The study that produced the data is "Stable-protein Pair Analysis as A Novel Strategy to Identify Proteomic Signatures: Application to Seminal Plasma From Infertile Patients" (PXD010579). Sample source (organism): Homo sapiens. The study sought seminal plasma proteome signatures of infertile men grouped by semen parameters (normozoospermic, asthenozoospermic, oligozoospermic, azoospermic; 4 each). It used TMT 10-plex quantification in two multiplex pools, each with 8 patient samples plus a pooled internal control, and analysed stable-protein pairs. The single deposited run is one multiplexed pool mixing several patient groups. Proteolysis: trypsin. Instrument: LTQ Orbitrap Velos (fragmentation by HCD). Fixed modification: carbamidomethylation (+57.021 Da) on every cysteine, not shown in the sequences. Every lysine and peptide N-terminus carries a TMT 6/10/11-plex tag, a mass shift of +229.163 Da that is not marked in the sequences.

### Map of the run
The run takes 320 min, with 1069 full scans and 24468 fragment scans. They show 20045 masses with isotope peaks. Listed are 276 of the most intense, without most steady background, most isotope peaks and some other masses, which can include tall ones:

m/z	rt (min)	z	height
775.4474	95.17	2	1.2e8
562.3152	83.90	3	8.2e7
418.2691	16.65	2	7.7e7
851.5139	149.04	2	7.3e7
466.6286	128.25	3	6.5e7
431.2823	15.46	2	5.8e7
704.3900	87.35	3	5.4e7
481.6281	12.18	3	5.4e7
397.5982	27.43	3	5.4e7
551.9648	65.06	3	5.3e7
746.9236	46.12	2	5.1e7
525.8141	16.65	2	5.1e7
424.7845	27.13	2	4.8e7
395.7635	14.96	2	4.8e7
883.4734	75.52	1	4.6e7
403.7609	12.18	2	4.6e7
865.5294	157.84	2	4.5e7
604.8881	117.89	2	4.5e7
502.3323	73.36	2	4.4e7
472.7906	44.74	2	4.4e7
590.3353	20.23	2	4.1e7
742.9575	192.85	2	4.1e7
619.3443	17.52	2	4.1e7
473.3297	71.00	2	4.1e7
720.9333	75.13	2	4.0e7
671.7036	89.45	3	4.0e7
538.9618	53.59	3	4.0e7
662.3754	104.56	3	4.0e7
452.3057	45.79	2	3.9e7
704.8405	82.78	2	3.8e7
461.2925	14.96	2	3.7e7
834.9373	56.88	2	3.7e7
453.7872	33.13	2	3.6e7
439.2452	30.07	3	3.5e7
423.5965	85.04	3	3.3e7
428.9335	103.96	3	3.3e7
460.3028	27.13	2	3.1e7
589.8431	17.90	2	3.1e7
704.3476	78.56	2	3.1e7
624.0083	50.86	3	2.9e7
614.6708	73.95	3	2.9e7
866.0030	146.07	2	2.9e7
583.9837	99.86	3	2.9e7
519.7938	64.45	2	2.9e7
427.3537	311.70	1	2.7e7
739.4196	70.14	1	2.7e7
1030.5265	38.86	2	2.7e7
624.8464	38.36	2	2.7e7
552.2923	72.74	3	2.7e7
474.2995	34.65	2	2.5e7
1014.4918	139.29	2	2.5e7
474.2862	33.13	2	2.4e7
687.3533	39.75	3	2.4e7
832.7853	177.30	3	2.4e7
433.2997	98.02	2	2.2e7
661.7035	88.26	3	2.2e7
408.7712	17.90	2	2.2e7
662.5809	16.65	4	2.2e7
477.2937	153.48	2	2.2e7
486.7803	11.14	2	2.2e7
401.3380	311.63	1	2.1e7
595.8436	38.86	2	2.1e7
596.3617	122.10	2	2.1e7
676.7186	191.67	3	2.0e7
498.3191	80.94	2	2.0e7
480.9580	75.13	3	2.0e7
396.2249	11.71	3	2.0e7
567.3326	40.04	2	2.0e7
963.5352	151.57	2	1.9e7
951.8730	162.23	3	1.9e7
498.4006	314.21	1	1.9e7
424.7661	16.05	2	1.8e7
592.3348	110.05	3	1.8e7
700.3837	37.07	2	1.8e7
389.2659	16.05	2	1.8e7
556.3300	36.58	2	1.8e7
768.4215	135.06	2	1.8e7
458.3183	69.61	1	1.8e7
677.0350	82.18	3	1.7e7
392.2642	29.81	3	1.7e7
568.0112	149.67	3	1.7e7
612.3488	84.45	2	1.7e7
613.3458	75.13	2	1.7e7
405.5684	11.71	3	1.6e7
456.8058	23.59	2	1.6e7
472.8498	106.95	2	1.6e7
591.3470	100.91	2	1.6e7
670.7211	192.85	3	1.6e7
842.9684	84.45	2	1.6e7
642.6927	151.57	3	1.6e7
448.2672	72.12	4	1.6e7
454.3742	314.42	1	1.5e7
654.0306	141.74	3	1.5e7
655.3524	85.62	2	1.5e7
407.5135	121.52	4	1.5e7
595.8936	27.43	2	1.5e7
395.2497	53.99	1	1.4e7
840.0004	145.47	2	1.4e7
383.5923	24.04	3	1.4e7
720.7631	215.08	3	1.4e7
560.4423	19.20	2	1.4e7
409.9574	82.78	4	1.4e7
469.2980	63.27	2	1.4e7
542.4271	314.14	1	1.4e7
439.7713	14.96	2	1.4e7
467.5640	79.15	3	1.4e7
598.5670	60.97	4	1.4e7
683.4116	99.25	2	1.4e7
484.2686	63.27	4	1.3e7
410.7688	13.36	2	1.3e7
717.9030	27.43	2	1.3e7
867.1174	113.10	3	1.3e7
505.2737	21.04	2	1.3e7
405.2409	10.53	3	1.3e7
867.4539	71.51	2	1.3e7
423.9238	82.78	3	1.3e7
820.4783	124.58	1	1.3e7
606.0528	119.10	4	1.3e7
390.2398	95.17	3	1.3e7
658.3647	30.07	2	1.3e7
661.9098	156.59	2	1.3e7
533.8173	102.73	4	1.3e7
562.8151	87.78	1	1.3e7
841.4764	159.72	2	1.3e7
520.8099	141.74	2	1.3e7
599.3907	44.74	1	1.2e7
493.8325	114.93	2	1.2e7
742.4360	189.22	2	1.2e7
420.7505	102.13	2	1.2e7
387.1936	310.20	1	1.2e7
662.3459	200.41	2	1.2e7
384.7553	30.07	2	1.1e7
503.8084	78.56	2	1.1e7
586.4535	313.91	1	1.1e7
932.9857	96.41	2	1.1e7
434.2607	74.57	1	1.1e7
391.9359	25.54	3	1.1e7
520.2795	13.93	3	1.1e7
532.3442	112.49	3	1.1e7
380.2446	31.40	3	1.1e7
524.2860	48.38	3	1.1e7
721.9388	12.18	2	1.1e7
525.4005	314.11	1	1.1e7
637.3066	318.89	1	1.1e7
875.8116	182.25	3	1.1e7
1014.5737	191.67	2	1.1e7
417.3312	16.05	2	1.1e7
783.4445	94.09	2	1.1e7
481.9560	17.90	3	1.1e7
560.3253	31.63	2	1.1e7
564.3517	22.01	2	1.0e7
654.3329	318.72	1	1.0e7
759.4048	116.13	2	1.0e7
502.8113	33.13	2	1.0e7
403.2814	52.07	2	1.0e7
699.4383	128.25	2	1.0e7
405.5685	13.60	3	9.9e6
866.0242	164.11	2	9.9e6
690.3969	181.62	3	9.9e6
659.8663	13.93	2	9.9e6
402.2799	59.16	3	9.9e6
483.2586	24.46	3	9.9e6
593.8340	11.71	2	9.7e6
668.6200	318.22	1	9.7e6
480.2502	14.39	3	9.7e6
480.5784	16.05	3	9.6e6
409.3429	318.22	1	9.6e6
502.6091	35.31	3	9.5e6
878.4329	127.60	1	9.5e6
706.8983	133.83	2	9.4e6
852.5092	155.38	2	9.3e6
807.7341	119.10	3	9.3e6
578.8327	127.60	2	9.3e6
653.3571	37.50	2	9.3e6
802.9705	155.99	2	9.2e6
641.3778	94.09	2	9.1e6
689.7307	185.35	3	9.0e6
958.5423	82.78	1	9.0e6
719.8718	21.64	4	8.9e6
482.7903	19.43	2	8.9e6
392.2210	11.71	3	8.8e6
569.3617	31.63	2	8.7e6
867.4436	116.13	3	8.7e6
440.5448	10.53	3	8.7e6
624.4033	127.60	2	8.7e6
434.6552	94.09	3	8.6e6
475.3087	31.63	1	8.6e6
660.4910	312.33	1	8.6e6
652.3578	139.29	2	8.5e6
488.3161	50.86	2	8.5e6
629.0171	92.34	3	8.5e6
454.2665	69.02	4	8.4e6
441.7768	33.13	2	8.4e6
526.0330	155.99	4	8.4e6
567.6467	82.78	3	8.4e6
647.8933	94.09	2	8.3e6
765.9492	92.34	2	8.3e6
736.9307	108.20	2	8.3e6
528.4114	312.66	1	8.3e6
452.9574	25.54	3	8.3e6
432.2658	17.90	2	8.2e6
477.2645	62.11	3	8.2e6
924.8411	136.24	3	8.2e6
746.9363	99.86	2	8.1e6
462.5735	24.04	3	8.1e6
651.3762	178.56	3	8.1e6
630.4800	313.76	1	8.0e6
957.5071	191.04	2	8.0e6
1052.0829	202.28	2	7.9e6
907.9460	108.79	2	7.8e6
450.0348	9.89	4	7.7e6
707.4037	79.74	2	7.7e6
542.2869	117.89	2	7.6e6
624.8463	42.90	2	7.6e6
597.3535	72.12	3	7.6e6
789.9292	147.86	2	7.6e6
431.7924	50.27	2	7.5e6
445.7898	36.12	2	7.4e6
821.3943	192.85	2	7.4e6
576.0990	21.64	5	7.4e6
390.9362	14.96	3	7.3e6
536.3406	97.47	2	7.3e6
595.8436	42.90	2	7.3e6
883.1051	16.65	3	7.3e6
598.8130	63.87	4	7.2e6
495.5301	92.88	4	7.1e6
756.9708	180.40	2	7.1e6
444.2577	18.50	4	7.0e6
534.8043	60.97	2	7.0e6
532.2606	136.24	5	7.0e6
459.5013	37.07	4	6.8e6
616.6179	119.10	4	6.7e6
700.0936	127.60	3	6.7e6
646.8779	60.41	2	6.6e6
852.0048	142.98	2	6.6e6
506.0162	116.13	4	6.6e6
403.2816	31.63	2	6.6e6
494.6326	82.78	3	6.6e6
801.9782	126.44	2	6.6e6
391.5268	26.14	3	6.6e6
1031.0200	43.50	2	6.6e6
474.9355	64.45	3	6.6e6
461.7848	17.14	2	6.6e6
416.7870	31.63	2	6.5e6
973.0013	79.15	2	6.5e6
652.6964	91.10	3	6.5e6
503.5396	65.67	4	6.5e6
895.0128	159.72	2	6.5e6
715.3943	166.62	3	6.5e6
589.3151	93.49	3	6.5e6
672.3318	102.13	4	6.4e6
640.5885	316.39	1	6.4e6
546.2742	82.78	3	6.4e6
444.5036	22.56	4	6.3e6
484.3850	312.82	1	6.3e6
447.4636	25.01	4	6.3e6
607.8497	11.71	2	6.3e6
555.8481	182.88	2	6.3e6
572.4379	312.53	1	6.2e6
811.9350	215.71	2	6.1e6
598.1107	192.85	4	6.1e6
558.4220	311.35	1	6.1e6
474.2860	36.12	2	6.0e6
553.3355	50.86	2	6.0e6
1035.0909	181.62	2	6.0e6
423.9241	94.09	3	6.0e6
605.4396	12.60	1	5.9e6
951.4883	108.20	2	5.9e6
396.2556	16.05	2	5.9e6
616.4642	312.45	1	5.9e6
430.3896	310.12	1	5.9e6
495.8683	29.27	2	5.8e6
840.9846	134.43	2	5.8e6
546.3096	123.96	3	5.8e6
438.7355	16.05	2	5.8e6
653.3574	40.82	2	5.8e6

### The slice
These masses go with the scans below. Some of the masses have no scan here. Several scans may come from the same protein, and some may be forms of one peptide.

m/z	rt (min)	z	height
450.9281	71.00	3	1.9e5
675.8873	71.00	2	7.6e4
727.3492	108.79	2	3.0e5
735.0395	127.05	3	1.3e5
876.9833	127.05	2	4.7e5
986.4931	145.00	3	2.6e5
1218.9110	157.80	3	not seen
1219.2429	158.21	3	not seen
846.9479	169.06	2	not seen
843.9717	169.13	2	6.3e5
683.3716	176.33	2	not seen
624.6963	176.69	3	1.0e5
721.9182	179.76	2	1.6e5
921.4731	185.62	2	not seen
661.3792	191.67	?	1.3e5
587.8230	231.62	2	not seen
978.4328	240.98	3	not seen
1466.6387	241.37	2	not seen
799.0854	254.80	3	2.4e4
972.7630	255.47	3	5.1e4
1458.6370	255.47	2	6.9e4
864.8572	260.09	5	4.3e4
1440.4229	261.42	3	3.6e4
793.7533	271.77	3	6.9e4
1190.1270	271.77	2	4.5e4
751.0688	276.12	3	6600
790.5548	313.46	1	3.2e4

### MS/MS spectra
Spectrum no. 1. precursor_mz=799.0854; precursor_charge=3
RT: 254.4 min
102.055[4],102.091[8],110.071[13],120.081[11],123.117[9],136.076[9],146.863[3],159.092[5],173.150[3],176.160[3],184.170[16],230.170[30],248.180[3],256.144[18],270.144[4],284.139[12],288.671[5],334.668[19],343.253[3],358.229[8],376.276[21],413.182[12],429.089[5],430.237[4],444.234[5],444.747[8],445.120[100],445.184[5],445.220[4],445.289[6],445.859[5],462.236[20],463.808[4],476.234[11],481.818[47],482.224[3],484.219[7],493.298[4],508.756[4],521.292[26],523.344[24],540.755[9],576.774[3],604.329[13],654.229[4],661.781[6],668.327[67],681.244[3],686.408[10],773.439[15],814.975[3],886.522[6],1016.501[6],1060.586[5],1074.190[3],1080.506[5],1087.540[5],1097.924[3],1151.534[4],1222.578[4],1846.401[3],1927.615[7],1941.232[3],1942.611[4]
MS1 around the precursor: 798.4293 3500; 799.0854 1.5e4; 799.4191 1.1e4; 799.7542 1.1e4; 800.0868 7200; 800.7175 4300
ID: QYM(ox)PWEAALSSLSYFK, probability 0.99
Source protein: Aminopeptidase N (ANPEP, P15144)
Peak labels: y1 at 376.276, y2 at 523.344, y3 at 686.408, y4 at 773.439, y5 at 886.522, y7 at 1060.586, b1 at 358.229, b2 at 521.292, b3 at 668.327, b6 at 1080.506, b7 at 1151.534, b8 at 1222.578, b3-CH4SO at 604.329, b6-CH4SO at 1016.501, b7-CH4SO at 1087.540, a2 at 493.298, PWE internal at 413.182, PWEA internal at 484.219, immonium E at 102.055, immonium F at 120.081, immonium Y at 136.076, immonium W at 159.092, tag ion at 230.170

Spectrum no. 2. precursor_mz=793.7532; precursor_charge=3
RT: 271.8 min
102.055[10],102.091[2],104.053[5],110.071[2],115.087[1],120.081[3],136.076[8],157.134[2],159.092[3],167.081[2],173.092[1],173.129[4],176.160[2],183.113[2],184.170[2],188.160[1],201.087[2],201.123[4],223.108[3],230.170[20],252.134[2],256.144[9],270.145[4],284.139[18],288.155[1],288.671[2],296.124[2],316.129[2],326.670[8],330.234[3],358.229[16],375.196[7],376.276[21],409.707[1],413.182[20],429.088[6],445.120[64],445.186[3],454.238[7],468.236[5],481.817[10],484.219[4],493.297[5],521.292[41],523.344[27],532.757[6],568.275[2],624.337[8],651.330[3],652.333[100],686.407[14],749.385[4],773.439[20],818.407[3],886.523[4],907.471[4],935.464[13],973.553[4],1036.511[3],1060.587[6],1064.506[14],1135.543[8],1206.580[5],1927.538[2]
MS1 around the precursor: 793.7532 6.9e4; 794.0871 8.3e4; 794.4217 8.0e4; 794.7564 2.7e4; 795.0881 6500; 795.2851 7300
Relative to scan 1, the neutral mass is about 16.00 Da lighter. Recurring here: scan 1's b1, b2, y1, y2, y3, y4, y5 and y7. Shifted by that mass: that scan's b3 to 652.333, b6 to 1064.506, b7 to 1135.543, b8 to 1206.580.
ID: QYMPWEAALSSLSYFK, probability 0.99
Source protein: Aminopeptidase N (ANPEP, P15144)
Peak labels: y1 at 376.276, y2 at 523.344, y3 at 686.407, y4 at 773.439, y5 at 886.523, y6 at 973.553, y7 at 1060.587, b1 at 358.229, b2 at 521.292, b3 at 652.333, b4 at 749.385, b5 at 935.464, b6 at 1064.506, b7 at 1135.543, b8 at 1206.580, a1 at 330.234, a2 at 493.297, a3 at 624.337, a5 at 907.471, a6 at 1036.511, EA-CO internal at 173.092, LS-CO internal at 173.129, LS-H2O internal at 183.113, EA internal at 201.087, LS internal at 201.123, PW-CO internal at 256.144, LSS-H2O internal at 270.145, PW internal at 284.139, LSS internal at 288.155, WE internal at 316.129, PWE internal at 413.182, PWEA internal at 484.219, immonium E at 102.055, immonium M at 104.053, immonium F at 120.081, immonium Y at 136.076, immonium W at 159.092, tag ion at 230.170

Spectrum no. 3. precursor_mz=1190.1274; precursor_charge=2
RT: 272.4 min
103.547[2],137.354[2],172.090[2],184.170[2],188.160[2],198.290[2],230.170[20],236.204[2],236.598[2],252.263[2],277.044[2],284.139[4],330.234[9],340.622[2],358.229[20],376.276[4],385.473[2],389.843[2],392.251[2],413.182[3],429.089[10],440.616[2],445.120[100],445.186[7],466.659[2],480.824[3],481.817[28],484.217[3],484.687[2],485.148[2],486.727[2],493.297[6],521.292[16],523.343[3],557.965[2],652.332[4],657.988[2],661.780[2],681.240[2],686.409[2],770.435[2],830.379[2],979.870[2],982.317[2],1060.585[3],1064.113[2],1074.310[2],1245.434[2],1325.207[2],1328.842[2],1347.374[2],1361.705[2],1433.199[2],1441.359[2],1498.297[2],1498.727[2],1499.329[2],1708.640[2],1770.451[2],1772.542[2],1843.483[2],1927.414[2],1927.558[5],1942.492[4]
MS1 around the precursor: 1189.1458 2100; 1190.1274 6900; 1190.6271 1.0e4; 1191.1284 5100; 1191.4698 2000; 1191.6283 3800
The same neutral mass as scan 2, in a different charge state. Recurring here: scan 2's b1, b2, b3, y1, y2, y3 and y7.
ID: QYMPWEAALSSLSYFK, probability 0.90
Source protein: Aminopeptidase N (ANPEP, P15144)
Peak labels: y1 at 376.276, y2 at 523.343, y3 at 686.409, y7 at 1060.585, b1 at 358.229, b2 at 521.292, b3 at 652.332, a1 at 330.234, a2 at 493.297, PWE internal at 413.182, PWEA internal at 484.217, tag ion at 230.170

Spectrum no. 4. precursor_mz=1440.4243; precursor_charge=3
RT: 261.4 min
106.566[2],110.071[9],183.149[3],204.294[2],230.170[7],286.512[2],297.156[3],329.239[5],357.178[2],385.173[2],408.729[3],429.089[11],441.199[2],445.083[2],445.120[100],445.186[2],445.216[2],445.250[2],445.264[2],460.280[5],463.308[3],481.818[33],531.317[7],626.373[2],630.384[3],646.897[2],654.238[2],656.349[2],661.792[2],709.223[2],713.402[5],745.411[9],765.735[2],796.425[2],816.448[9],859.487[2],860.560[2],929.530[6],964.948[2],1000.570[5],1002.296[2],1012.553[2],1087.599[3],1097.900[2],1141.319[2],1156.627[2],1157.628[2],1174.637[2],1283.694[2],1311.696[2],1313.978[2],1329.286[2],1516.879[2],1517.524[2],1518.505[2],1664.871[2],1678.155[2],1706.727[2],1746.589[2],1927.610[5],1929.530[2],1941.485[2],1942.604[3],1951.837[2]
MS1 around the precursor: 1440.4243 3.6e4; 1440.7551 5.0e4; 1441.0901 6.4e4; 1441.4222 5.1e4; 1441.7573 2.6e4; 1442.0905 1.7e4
ID: VMAVDALASSHPLSTPASEINTPAQISELFDAISYSK, probability 0.90
Source protein: Aminopeptidase N (ANPEP, P15144)
Peak labels: y2 at 463.308, y3 at 626.373, y4 at 713.402, y7 at 1012.553, b1 at 329.239, b2 at 460.280, b3 at 531.317, b4 at 630.384, b5 at 745.411, b6 at 816.448, b7 at 929.530, b8 at 1000.570, b9 at 1087.599, b10 at 1174.637, b11 at 1311.696, b11^2 at 656.349, b10-H2O at 1156.627, a11 at 1283.694, PAQ internal at 297.156, EIN internal at 357.178, PASE internal at 385.173, immonium H at 110.071, tag ion at 230.170, b10-H2O 13C at 1157.628

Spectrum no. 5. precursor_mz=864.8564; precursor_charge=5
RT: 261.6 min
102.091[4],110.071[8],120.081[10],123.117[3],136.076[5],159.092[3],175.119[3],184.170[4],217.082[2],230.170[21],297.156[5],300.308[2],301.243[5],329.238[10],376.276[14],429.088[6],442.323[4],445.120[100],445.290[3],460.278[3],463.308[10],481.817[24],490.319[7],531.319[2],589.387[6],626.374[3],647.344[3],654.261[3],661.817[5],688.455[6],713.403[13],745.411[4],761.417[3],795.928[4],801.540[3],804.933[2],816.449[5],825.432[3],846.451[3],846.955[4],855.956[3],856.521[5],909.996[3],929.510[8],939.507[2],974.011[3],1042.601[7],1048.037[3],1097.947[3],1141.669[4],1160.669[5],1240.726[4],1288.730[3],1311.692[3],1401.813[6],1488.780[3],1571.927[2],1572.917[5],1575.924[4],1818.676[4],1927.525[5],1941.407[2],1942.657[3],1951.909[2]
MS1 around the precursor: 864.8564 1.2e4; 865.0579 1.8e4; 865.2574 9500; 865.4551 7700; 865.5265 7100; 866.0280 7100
ID: VMAVDALASSHPLSTPASEINTPAQISELFDAISYSK as its M+1 isotope, probability 0.85 or other, probability 0.15
Source protein: Aminopeptidase N (ANPEP, P15144)
Peak labels: y1 at 376.276, y2 at 463.308, y3 at 626.374, y4 at 713.403, y11 at 1488.780, b1 at 329.238, b2 at 460.278, b3 at 531.319, b5 at 745.411, b6 at 816.449, b11 at 1311.692, b13^2 at 761.417, b14^2 at 804.933, b17^2 at 939.507, b11-H2O^2 at 647.344, b14-H2O^2 at 795.928, b15-H2O^2 at 846.451, b18-H2O^2 at 974.011, a1 at 301.243, PAQ internal at 297.156, immonium H at 110.071, immonium F at 120.081, immonium Y at 136.076, tag ion at 230.170, b15-H2O^2 13C at 846.955

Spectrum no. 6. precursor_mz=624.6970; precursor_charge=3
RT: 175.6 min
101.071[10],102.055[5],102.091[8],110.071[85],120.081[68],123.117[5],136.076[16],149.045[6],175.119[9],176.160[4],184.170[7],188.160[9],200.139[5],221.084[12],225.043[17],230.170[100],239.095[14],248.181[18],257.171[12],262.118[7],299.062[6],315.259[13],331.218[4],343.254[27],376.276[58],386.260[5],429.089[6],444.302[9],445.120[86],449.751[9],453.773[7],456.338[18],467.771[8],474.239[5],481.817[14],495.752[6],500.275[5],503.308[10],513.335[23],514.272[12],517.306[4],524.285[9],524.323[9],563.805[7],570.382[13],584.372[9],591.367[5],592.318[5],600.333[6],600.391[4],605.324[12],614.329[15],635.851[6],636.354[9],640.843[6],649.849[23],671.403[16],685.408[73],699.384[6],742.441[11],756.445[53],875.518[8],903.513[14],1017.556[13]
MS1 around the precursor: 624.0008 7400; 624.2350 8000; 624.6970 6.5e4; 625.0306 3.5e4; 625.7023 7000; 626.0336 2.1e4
ID: IINDAFNLASAHK, probability 0.99
Source protein: Aminopeptidase N (ANPEP, P15144)
Peak labels: y1 at 376.276, y2 at 513.335, y2^2 at 257.171, y3 at 584.372, y4 at 671.403, y5 at 742.441, b1 at 343.254, b2 at 456.338, b3 at 570.382, b4 at 685.408, b5 at 756.445, b6 at 903.513, b7 at 1017.556, a1 at 315.259, a6 at 875.518, FN internal at 262.118, immonium H at 110.071, immonium F at 120.081, tag ion at 230.170

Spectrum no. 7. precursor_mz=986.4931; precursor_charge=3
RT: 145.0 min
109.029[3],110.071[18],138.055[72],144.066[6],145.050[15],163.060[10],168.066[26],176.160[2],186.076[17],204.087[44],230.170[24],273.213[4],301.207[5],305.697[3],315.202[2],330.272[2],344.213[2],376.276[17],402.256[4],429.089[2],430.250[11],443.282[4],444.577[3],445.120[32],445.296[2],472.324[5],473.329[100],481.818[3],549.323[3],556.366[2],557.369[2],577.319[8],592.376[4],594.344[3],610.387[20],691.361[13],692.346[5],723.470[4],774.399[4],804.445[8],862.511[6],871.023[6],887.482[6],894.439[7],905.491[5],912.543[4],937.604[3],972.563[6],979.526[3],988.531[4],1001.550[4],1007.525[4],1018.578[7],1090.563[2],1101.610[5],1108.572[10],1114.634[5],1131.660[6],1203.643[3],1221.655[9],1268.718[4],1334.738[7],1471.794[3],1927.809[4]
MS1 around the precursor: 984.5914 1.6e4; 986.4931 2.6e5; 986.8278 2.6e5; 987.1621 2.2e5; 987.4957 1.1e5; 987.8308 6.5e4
ID: AEFN(HexNAc2Hex5)ITLIHPK, probability 0.90
Source protein: Aminopeptidase N (ANPEP, P15144)
Peak labels: y1 at 376.276, y2 at 473.329, y3 at 610.387, y3^2 at 305.697, y4 at 723.470, y6 at 937.604, b1 at 301.207, b2 at 430.250, b3 at 577.319, b4 at 691.361, b5 at 804.445, b6 at 905.491, b7 at 1018.578, b8 at 1131.660, b9 at 1268.718, y3-H2O at 592.376, b6-H2O at 887.482, b7-NH3 at 1001.550, b8-NH3 at 1114.634, a1 at 273.213, a2 at 402.256, a3 at 549.323, HexNAc fragment oxonium at 138.055, HexNAc fragment oxonium at 144.066, HexNAc-2H2O oxonium at 168.066, HexNAc-H2O oxonium at 186.076, HexNAc oxonium at 204.087, Y0^2 at 871.023, Y1^2 at 972.563, immonium H at 110.071, tag ion at 230.170

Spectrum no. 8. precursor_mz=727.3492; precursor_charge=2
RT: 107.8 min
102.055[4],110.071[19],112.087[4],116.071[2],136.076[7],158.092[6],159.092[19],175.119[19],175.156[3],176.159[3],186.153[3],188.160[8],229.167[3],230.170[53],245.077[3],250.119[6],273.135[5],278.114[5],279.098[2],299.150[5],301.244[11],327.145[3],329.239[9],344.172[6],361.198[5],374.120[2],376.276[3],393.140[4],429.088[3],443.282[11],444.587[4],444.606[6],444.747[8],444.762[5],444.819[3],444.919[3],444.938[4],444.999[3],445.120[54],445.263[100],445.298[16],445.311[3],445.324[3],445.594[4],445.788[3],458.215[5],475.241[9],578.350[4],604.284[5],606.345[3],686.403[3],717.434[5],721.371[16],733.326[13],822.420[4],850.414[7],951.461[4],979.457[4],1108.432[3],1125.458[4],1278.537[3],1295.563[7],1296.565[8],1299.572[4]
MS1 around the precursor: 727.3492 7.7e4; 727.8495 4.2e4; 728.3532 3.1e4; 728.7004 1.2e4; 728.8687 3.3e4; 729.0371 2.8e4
ID: VNYDEENWR, probability 0.99
Source protein: Aminopeptidase N (ANPEP, P15144)
Peak labels: y1 at 175.119, y2 at 361.198, y3 at 475.241, y4 at 604.284, y5 at 733.326, y8 at 1125.458, b1 at 329.239, b2 at 443.282, b3 at 606.345, b4 at 721.371, b5 at 850.414, b6 at 979.457, y1-NH3 at 158.092, y2-NH3 at 344.172, y3-NH3 at 458.215, y8-NH3 at 1108.432, a1 at 301.244, a3 at 578.350, a5 at 822.420, a6 at 951.461, DEE internal at 374.120, NYD internal at 393.140, immonium E at 102.055, immonium R-NH3 at 112.087, immonium Y at 136.076, immonium W at 159.092, tag ion at 230.170

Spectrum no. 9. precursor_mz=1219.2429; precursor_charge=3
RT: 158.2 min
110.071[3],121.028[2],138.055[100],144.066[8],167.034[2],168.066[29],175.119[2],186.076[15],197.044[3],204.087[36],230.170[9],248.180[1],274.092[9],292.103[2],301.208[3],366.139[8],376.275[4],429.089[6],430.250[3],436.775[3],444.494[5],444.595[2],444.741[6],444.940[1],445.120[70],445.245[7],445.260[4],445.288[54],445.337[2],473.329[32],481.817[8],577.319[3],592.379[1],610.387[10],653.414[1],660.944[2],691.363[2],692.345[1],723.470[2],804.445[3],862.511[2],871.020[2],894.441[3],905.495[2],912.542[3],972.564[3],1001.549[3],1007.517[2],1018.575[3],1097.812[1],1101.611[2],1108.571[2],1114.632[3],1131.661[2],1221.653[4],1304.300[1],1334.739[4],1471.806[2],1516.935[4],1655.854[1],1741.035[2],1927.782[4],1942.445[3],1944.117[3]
ID: AEFN(HexNAc4Hex5NeuAc1)ITLIHPK as its M+1 isotope, probability 0.90
Source protein: Aminopeptidase N (ANPEP, P15144)
Peak labels: y1 at 376.275, y2 at 473.329, y3 at 610.387, y4 at 723.470, b1 at 301.208, b2 at 430.250, b3 at 577.319, b4 at 691.363, b5 at 804.445, b6 at 905.495, b7 at 1018.575, b8 at 1131.661, y3-H2O at 592.379, b7-NH3 at 1001.549, b8-NH3 at 1114.632, HexNAc fragment oxonium at 138.055, HexNAc fragment oxonium at 144.066, HexNAc-2H2O oxonium at 168.066, HexNAc-H2O oxonium at 186.076, HexNAc oxonium at 204.087, NeuAc-H2O oxonium at 274.092, NeuAc oxonium at 292.103, HexHexNAc oxonium at 366.139, Y0^2 at 871.020, Y1^2 at 972.564, Y0 at 1741.035, Y1 at 1944.117, immonium H at 110.071, tag ion at 230.170

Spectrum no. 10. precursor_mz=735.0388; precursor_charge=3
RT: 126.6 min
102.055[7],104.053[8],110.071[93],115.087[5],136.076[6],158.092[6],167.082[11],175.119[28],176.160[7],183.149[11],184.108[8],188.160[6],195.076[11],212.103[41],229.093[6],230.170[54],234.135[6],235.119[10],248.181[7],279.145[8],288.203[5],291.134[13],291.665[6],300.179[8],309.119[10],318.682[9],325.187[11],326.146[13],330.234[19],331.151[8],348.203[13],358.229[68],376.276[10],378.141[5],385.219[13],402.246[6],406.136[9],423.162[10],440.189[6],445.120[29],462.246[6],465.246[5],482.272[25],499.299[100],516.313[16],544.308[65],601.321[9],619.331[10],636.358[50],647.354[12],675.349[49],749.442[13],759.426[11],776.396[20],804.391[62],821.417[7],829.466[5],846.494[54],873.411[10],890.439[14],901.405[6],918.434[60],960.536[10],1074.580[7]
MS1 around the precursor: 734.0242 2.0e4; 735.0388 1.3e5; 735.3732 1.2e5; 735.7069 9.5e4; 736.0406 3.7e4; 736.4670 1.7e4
ID: QWMENPNNNPIHPNLR, probability 0.99
Source protein: Aminopeptidase N (ANPEP, P15144)
Peak labels: y1 at 175.119, y2 at 288.203, y3 at 402.246, y4 at 499.299, y5 at 636.358, y5^2 at 318.682, y6 at 749.442, y7 at 846.494, y8 at 960.536, y9 at 1074.580, b1 at 358.229, b2 at 544.308, b3 at 675.349, b4 at 804.391, b5 at 918.434, y1-NH3 at 158.092, y3-NH3 at 385.219, y4-NH3 at 482.272, y5-NH3 at 619.331, y7-NH3 at 829.466, b5-NH3 at 901.405, a1 at 330.234, a2 at 516.313, a3 at 647.354, a4 at 776.396, a5 at 890.439, NP-CO internal at 184.108, NP internal at 212.103, NN internal at 229.093, HP internal at 235.119, NPI internal at 325.187, NPN internal at 326.146, PIH internal at 348.203, NPNN internal at 440.189, NPIH internal at 462.246, immonium E at 102.055, immonium M at 104.053, immonium H at 110.071, tag ion at 230.170

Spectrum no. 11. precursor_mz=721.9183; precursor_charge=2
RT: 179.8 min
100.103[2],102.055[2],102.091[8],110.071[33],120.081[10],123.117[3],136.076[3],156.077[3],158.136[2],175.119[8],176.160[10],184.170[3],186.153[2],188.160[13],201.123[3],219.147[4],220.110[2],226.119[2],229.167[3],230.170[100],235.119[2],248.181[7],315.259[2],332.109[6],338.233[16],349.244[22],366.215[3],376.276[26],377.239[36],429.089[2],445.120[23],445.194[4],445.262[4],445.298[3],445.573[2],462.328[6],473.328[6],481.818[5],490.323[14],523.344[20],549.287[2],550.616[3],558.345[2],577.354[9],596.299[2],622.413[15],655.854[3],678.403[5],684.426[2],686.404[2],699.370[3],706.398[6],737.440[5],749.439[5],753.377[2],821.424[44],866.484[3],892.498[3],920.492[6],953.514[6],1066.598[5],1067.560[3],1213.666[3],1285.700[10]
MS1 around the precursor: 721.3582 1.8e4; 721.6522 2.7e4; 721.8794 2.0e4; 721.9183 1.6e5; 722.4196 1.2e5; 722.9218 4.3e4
ID: FLSEDVFK, probability 0.99
Source protein: Aminopeptidase N (ANPEP, P15144)
Peak labels: y1 at 376.276, y2 at 523.344, y3 at 622.413, y4 at 737.440, y5 at 866.484, y6 at 953.514, y7 at 1066.598, b1 at 377.239, b2 at 490.323, b3 at 577.354, b4 at 706.398, b5 at 821.424, b6 at 920.492, b7 at 1067.560, a1 at 349.244, a2 at 462.328, a4 at 678.403, a6 at 892.498, LS internal at 201.123, SED internal at 332.109, LSED internal at 445.194, immonium E at 102.055, immonium F at 120.081, tag ion at 230.170

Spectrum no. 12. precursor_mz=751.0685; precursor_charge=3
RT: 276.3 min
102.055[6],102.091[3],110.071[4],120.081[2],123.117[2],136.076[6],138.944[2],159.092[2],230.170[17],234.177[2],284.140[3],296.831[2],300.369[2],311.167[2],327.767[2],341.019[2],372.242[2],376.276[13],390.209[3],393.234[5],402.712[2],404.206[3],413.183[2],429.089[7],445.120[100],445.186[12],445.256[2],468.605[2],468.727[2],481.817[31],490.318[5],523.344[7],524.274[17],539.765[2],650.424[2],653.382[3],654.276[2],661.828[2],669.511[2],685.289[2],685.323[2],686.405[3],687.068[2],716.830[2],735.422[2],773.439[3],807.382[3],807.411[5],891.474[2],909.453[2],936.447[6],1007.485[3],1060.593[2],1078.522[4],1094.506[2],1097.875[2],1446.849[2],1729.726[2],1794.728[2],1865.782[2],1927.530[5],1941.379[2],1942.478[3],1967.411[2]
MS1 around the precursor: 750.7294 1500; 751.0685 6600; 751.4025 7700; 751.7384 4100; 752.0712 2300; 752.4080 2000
Compared with scan 2, the neutral mass is about 128.05 Da lighter. Shared peaks include scan 2's y1, y2, y3, y4 and y7. Moved by the same mass: scan 2's b2 to 393.234 (b1 here), b3 to 524.274 (b2 here), b5 to 807.411 (b4 here), b6 to 936.447 (b5 here), b7 to 1007.485 (b6 here).
ID: YMPWEAALSSLSYFK, probability 0.99
Source protein: Aminopeptidase N (ANPEP, P15144)
Peak labels: y1 at 376.276, y2 at 523.344, y3 at 686.405, y4 at 773.439, y7 at 1060.593, b1 at 393.234, b2 at 524.274, b4 at 807.411, b5 at 936.447, b6 at 1007.485, b7 at 1078.522, PWE internal at 413.183, immonium E at 102.055, immonium F at 120.081, immonium Y at 136.076, immonium W at 159.092, tag ion at 230.170

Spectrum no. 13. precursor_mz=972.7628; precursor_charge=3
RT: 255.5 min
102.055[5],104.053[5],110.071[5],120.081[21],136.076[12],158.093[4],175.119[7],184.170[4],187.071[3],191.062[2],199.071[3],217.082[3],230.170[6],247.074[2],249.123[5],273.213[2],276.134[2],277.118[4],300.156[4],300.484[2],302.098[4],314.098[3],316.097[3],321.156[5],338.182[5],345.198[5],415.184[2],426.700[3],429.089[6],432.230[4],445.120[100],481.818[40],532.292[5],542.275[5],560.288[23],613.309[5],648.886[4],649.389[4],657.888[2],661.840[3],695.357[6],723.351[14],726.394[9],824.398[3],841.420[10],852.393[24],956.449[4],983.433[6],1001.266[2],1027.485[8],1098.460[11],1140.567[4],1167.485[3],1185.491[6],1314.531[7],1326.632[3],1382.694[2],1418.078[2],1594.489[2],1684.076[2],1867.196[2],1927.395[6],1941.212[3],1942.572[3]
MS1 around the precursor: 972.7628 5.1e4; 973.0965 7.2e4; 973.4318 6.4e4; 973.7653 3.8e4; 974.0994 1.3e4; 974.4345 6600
ID: DSQYEMDSEFEGELADDLAGFYR, probability 0.99
Source protein: Aminopeptidase N (ANPEP, P15144)
Peak labels: y1 at 175.119, y2 at 338.182, y4 at 542.275, y5 at 613.309, y6 at 726.394, y7 at 841.420, y8 at 956.449, y9 at 1027.485, y10 at 1140.567, y12 at 1326.632, b1 at 345.198, b2 at 432.230, b3 at 560.288, b4 at 723.351, b5 at 852.393, b6 at 983.433, b7 at 1098.460, b8 at 1185.491, b9 at 1314.531, y1-NH3 at 158.093, y2-NH3 at 321.156, y7-NH3 at 824.398, b8-H2O at 1167.485, a3 at 532.292, a4 at 695.357, EG internal at 187.071, SE-H2O internal at 199.071, SE internal at 217.082, MD internal at 247.074, EF-CO internal at 249.123, AGF internal at 276.134, EF internal at 277.118, GEL internal at 300.156, ADD internal at 302.098, LADD internal at 415.184, immonium E at 102.055, immonium M at 104.053, immonium F at 120.081, immonium Y at 136.076, tag ion at 230.170

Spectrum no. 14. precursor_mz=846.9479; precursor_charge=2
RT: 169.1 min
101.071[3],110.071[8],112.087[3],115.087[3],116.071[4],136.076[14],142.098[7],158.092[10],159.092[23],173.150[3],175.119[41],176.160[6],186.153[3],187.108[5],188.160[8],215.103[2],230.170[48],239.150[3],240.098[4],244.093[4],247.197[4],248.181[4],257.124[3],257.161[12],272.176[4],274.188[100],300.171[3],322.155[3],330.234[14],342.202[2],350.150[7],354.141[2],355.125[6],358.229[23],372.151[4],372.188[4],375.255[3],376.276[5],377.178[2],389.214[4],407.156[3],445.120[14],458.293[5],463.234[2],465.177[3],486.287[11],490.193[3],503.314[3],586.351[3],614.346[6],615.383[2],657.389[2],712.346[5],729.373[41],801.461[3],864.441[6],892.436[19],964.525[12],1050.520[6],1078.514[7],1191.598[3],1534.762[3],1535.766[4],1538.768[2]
ID: QQQDYWLIDVR, probability 0.99
Source protein: Aminopeptidase N (ANPEP, P15144)
Peak labels: y1 at 175.119, y2 at 274.188, y3 at 389.214, y5 at 615.383, y6 at 801.461, y7 at 964.525, b1 at 358.229, b2 at 486.287, b3 at 614.346, b4 at 729.373, b5 at 892.436, b6 at 1078.514, b7 at 1191.598, y1-NH3 at 158.092, y2-NH3 at 257.161, y3-NH3 at 372.188, b4-NH3 at 712.346, a1 at 330.234, a2 at 458.293, a3 at 586.351, a5 at 864.441, a6 at 1050.520, DV-CO internal at 187.108, DV internal at 215.103, QD internal at 244.093, QQ internal at 257.124, WL-CO internal at 272.176, WL internal at 300.171, YW-CO internal at 322.155, LID internal at 342.202, YW internal at 350.150, QQD internal at 372.151, QDY internal at 407.156, YWL internal at 463.234, DYW internal at 465.177, immonium Q at 101.071, immonium R-NH3 at 112.087, immonium Y at 136.076, immonium W at 159.092, tag ion at 230.170

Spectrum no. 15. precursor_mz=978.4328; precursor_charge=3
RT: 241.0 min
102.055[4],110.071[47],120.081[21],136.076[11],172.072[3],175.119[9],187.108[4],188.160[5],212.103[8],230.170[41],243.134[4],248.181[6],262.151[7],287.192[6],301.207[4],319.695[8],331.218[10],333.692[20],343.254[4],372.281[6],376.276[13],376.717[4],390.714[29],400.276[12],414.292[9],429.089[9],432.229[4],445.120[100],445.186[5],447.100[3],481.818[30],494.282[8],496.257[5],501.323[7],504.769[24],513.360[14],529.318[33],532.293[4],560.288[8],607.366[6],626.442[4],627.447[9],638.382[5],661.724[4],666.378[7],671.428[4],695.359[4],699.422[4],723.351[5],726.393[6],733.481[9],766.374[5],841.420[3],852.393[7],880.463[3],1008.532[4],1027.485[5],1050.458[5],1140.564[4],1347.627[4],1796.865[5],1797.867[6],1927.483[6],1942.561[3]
ID: DSQYEM(ox)DSEFEGELADDLAGFYR as its M+1 isotope, probability 0.85 or other, probability 0.15
Source protein: Aminopeptidase N (ANPEP, P15144)
Peak labels: y1 at 175.119, y6 at 726.393, y7 at 841.420, y9 at 1027.485, y10 at 1140.564, b2 at 432.229, b3 at 560.288, b4 at 723.351, b5 at 852.393, b7-CH4SO at 1050.458, a3 at 532.293, a4 at 695.359, immonium E at 102.055, immonium F at 120.081, immonium Y at 136.076, tag ion at 230.170

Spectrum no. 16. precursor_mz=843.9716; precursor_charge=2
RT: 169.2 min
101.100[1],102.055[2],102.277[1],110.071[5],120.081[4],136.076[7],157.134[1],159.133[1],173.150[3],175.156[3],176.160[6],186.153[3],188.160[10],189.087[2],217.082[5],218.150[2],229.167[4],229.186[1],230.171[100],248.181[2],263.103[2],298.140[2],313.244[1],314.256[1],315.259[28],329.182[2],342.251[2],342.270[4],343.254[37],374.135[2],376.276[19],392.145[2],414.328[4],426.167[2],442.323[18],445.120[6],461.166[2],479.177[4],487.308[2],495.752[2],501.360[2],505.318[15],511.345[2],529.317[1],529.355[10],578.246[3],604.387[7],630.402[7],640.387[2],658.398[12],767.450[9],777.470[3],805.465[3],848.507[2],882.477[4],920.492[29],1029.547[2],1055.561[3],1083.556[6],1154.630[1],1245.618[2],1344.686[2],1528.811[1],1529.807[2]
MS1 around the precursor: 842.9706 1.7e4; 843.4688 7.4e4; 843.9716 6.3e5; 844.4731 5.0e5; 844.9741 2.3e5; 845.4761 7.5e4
ID: IVSEFDYVEK, probability 0.99
Source protein: Aminopeptidase N (ANPEP, P15144)
Peak labels: y1 at 376.276, y2 at 505.318, y3 at 604.387, y4 at 767.450, y5 at 882.477, y6 at 1029.547, y8 at 1245.618, y9 at 1344.686, b1 at 343.254, b2 at 442.323, b3 at 529.355, b4 at 658.398, b5 at 805.465, b6 at 920.492, b7 at 1083.556, y2-H2O at 487.308, b3-H2O at 511.345, b4-H2O at 640.387, a1 at 315.259, a2 at 414.328, a3 at 501.360, a4 at 630.402, a5 at 777.470, a7 at 1055.561, SE-CO internal at 189.087, SE internal at 217.082, FD internal at 263.103, EFD-H2O internal at 374.135, EFD internal at 392.145, FDY internal at 426.167, SEFD internal at 479.177, immonium E at 102.055, immonium F at 120.081, immonium Y at 136.076, tag ion at 230.171

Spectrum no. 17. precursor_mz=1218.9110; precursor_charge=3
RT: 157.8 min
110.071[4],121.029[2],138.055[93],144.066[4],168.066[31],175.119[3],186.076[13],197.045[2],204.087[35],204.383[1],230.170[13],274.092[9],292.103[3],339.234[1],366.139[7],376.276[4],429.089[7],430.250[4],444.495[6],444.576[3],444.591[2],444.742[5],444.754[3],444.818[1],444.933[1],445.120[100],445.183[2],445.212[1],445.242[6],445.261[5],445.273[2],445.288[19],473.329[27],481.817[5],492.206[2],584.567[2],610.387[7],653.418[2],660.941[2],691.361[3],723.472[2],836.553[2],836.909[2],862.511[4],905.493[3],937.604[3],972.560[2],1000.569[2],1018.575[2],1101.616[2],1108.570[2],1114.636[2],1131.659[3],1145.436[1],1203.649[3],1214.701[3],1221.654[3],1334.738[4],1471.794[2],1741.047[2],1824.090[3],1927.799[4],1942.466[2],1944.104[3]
ID: AEFN(HexNAc4Hex5NeuAc1)ITLIHPK, probability 0.90
Source protein: Aminopeptidase N (ANPEP, P15144)
Peak labels: y1 at 376.276, y2 at 473.329, y3 at 610.387, y4 at 723.472, y5 at 836.553, y6 at 937.604, b2 at 430.250, b4 at 691.361, b6 at 905.493, b7 at 1018.575, b8 at 1131.659, b7-H2O at 1000.569, b8-NH3 at 1114.636, HexNAc fragment oxonium at 138.055, HexNAc fragment oxonium at 144.066, HexNAc-2H2O oxonium at 168.066, HexNAc-H2O oxonium at 186.076, HexNAc oxonium at 204.087, NeuAc-H2O oxonium at 274.092, NeuAc oxonium at 292.103, HexHexNAc oxonium at 366.139, Y1^2 at 972.560, Y0 at 1741.047, Y1 at 1944.104, immonium H at 110.071, tag ion at 230.170

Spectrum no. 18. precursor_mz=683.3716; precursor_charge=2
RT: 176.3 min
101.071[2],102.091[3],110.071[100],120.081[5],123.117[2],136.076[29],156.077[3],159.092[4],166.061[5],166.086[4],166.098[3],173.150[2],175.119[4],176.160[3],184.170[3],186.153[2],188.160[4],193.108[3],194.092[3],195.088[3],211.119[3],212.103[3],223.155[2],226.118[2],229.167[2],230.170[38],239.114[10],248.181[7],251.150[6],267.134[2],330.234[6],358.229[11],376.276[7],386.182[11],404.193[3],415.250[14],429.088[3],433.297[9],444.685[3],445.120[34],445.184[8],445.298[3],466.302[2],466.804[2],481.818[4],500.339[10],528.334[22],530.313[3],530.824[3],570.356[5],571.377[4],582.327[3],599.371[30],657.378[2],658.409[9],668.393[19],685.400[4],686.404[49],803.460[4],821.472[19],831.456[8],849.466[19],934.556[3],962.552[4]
ID: QGLASYLHTF, probability 0.99
Source protein: Aminopeptidase N (ANPEP, P15144)
Peak labels: y1 at 166.086, y2 at 267.134, y3 at 404.193, b1 at 358.229, b2 at 415.250, b3 at 528.334, b4 at 599.371, b5 at 686.404, b6 at 849.466, b7 at 962.552, y3-H2O at 386.182, b5-H2O at 668.393, b6-H2O at 831.456, a1 at 330.234, a3 at 500.339, a4 at 571.377, a5 at 658.409, a6 at 821.472, a7 at 934.556, HT-CO internal at 211.119, LH-CO internal at 223.155, HT internal at 239.114, LH internal at 251.150, immonium Q at 101.071, immonium H at 110.071, immonium F at 120.081, immonium Y at 136.076, tag ion at 230.170

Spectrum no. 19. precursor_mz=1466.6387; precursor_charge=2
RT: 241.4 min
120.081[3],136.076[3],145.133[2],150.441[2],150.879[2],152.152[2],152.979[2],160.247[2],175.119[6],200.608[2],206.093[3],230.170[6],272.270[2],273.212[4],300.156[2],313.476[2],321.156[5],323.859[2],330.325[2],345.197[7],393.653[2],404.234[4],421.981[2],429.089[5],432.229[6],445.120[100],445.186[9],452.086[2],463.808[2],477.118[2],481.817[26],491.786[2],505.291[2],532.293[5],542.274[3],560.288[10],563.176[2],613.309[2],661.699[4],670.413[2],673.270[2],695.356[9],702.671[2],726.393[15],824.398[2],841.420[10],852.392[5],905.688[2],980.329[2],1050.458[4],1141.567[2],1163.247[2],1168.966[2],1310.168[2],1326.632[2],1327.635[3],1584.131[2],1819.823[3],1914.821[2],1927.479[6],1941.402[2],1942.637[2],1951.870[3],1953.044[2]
Compared with scan 13, this peptide measures about 16.00 Da heavier. Shared peaks include that scan's b3, b5, y1, y4, y5, y6, y7 and y12.
ID: DSQYEM(ox)DSEFEGELADDLAGFYR, probability 0.90
Source protein: Aminopeptidase N (ANPEP, P15144)
Peak labels: y1 at 175.119, y4 at 542.274, y5 at 613.309, y6 at 726.393, y7 at 841.420, y12 at 1326.632, b1 at 345.197, b2 at 432.229, b3 at 560.288, b5 at 852.392, y2-NH3 at 321.156, y7-NH3 at 824.398, b7-CH4SO at 1050.458, a2 at 404.234, a3 at 532.293, GEL internal at 300.156, immonium F at 120.081, immonium Y at 136.076, tag ion at 230.170, y12 13C at 1327.635

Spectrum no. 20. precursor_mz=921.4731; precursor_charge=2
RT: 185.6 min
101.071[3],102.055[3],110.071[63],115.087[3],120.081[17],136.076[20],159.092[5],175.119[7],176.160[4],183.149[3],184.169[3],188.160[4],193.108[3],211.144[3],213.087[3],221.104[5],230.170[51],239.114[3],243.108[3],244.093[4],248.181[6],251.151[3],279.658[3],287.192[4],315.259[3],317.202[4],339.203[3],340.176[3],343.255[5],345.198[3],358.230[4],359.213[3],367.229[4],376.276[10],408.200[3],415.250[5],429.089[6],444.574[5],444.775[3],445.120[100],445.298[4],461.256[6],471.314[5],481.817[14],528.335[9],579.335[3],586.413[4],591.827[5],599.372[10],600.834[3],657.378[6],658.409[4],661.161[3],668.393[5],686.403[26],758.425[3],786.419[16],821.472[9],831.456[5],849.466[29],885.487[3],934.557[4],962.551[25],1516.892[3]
Against scan 18, the neutral mass is about 476.20 Da heavier. Shared peaks include scan 18's b1, b2, b3, b4, b5, b6 and b7.
ID: QGLASYLHTFAYQN, probability 0.99
Source protein: Aminopeptidase N (ANPEP, P15144)
Peak labels: b1 at 358.230, b2 at 415.250, b3 at 528.335, b4 at 599.372, b5 at 686.403, b6 at 849.466, b7 at 962.551, b9^2 at 600.834, y2-H2O at 243.108, y2-NH3 at 244.093, b5-H2O at 668.393, b6-H2O at 831.456, b9-H2O^2 at 591.827, a5 at 658.409, a6 at 821.472, a7 at 934.557, immonium Q at 101.071, immonium H at 110.071, immonium F at 120.081, immonium Y at 136.076, tag ion at 230.170

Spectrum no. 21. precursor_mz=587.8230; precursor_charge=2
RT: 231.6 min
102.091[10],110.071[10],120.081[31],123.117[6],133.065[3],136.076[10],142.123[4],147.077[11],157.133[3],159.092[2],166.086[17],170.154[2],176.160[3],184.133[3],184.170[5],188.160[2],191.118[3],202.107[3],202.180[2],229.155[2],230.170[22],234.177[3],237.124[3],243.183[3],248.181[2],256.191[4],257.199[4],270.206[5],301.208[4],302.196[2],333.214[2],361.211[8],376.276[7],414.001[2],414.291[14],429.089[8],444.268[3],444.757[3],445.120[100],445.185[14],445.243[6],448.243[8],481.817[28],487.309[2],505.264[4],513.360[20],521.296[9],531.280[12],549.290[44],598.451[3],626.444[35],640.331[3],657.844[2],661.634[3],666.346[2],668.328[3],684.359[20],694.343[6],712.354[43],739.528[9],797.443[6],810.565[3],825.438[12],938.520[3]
ID: MSTYLLAF, probability 0.99
Source protein: Aminopeptidase N (ANPEP, P15144)
Peak labels: y1 at 166.086, y2 at 237.124, b1 at 361.211, b2 at 448.243, b3 at 549.290, b4 at 712.354, b5 at 825.438, b6 at 938.520, b3-H2O at 531.280, b4-H2O at 694.343, a1 at 333.214, a3 at 521.296, a4 at 684.359, a5 at 797.443, immonium F at 120.081, immonium Y at 136.076, tag ion at 230.170

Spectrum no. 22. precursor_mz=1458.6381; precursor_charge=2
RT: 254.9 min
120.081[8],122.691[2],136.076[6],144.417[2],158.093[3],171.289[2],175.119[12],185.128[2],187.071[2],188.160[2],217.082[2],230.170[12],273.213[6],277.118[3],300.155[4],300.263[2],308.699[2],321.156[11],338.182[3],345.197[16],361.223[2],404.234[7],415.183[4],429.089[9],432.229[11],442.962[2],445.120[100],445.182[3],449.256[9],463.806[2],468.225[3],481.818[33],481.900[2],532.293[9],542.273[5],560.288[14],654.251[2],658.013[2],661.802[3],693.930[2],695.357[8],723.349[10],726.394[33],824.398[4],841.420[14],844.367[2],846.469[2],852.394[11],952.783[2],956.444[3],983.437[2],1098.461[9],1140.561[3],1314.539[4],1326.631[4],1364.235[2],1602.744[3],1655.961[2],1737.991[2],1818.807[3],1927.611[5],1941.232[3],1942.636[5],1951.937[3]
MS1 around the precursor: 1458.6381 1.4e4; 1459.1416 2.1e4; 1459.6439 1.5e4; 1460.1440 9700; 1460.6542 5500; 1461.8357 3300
The same neutral mass as scan 13, at another charge. The peaks in common include scan 13's y1, y2, y4, y6, y7, y8, y10 and y12.
ID: DSQYEMDSEFEGELADDLAGFYR, probability 0.99
Source protein: Aminopeptidase N (ANPEP, P15144)
Peak labels: y1 at 175.119, y2 at 338.182, y4 at 542.273, y6 at 726.394, y7 at 841.420, y8 at 956.444, y10 at 1140.561, y12 at 1326.631, y14 at 1602.744, y16 at 1818.807, b1 at 345.197, b2 at 432.229, b3 at 560.288, b4 at 723.349, b5 at 852.394, b6 at 983.437, b7 at 1098.461, b9 at 1314.539, y1-NH3 at 158.093, y2-NH3 at 321.156, y3-NH3 at 468.225, y7-NH3 at 824.398, a2 at 404.234, a3 at 532.293, a4 at 695.357, LA internal at 185.128, EG internal at 187.071, SE internal at 217.082, EF internal at 277.118, GEL internal at 300.155, LADD internal at 415.183, immonium F at 120.081, immonium Y at 136.076, tag ion at 230.170

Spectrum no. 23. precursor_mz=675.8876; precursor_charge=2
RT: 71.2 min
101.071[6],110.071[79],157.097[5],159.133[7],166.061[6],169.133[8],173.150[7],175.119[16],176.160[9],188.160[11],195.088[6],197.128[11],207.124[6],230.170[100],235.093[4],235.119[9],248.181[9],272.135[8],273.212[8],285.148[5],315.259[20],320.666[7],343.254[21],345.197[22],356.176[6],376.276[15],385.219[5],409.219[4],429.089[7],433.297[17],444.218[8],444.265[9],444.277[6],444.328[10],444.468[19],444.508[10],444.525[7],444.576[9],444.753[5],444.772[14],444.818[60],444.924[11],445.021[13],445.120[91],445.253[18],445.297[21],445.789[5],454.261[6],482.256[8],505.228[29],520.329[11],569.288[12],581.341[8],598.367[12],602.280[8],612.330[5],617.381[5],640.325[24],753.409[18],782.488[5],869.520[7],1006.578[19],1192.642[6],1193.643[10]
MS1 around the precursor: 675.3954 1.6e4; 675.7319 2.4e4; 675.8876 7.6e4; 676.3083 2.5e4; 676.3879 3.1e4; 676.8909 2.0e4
ID: DHSAIPVINR, probability 0.99
Source protein: Aminopeptidase N (ANPEP, P15144)
Peak labels: y1 at 175.119, y5 at 598.367, y7 at 782.488, y8 at 869.520, y9 at 1006.578, b1 at 345.197, b2 at 482.256, b3 at 569.288, b4 at 640.325, b5 at 753.409, y2-NH3 at 272.135, y3-NH3 at 385.219, y5-NH3 at 581.341, a2 at 454.261, a4 at 612.330, HSAI internal at 409.219, immonium H at 110.071, tag ion at 230.170

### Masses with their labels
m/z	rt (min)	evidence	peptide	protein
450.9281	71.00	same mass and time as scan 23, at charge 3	DHSAIPVINR	ANPEP
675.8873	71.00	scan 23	DHSAIPVINR	ANPEP
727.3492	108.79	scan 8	VNYDEENWR	ANPEP
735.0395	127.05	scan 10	QWMENPNNNPIHPNLR	ANPEP
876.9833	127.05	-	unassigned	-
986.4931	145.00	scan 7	AEFN(HexNAc2Hex5)ITLIHPK	ANPEP
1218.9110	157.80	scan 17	AEFN(HexNAc4Hex5NeuAc1)ITLIHPK	ANPEP
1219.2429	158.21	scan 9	AEFN(HexNAc4Hex5NeuAc1)ITLIHPK as its M+1 isotope	ANPEP
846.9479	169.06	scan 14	QQQDYWLIDVR	ANPEP
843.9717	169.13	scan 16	IVSEFDYVEK	ANPEP
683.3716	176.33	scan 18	QGLASYLHTF	ANPEP
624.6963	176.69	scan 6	IINDAFNLASAHK	ANPEP
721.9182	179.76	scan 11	FLSEDVFK	ANPEP
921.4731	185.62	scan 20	QGLASYLHTFAYQN	ANPEP
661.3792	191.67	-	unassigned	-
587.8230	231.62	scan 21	MSTYLLAF	ANPEP
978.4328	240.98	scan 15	DSQYEM(ox)DSEFEGELADDLAGFYR as its M+1 isotope	ANPEP
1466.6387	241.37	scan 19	DSQYEM(ox)DSEFEGELADDLAGFYR	ANPEP
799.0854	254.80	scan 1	QYM(ox)PWEAALSSLSYFK	ANPEP
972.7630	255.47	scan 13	DSQYEMDSEFEGELADDLAGFYR	ANPEP
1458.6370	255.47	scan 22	DSQYEMDSEFEGELADDLAGFYR	ANPEP
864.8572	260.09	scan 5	VMAVDALASSHPLSTPASEINTPAQISELFDAISYSK as its M+1 isotope	ANPEP
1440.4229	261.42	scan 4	VMAVDALASSHPLSTPASEINTPAQISELFDAISYSK	ANPEP
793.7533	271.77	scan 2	QYMPWEAALSSLSYFK	ANPEP
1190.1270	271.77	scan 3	QYMPWEAALSSLSYFK	ANPEP
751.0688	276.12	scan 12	YMPWEAALSSLSYFK	ANPEP
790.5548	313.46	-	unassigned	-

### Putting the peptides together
- Scans 1, 2, 3, 4, 5, 6, 7, 8, 9, 10, 11, 12, 13, 14, 15, 16, 17, 18, 19, 20, 21, 22 and 23: 15 peptides of Aminopeptidase N (ANPEP, P15144). These scans cover residues 173-195, 231-241, 275-292, 443-479, 490-511, 596-606, 632-640, 649-658, 661-673, 691-706 and 778-793 of its 967 residues.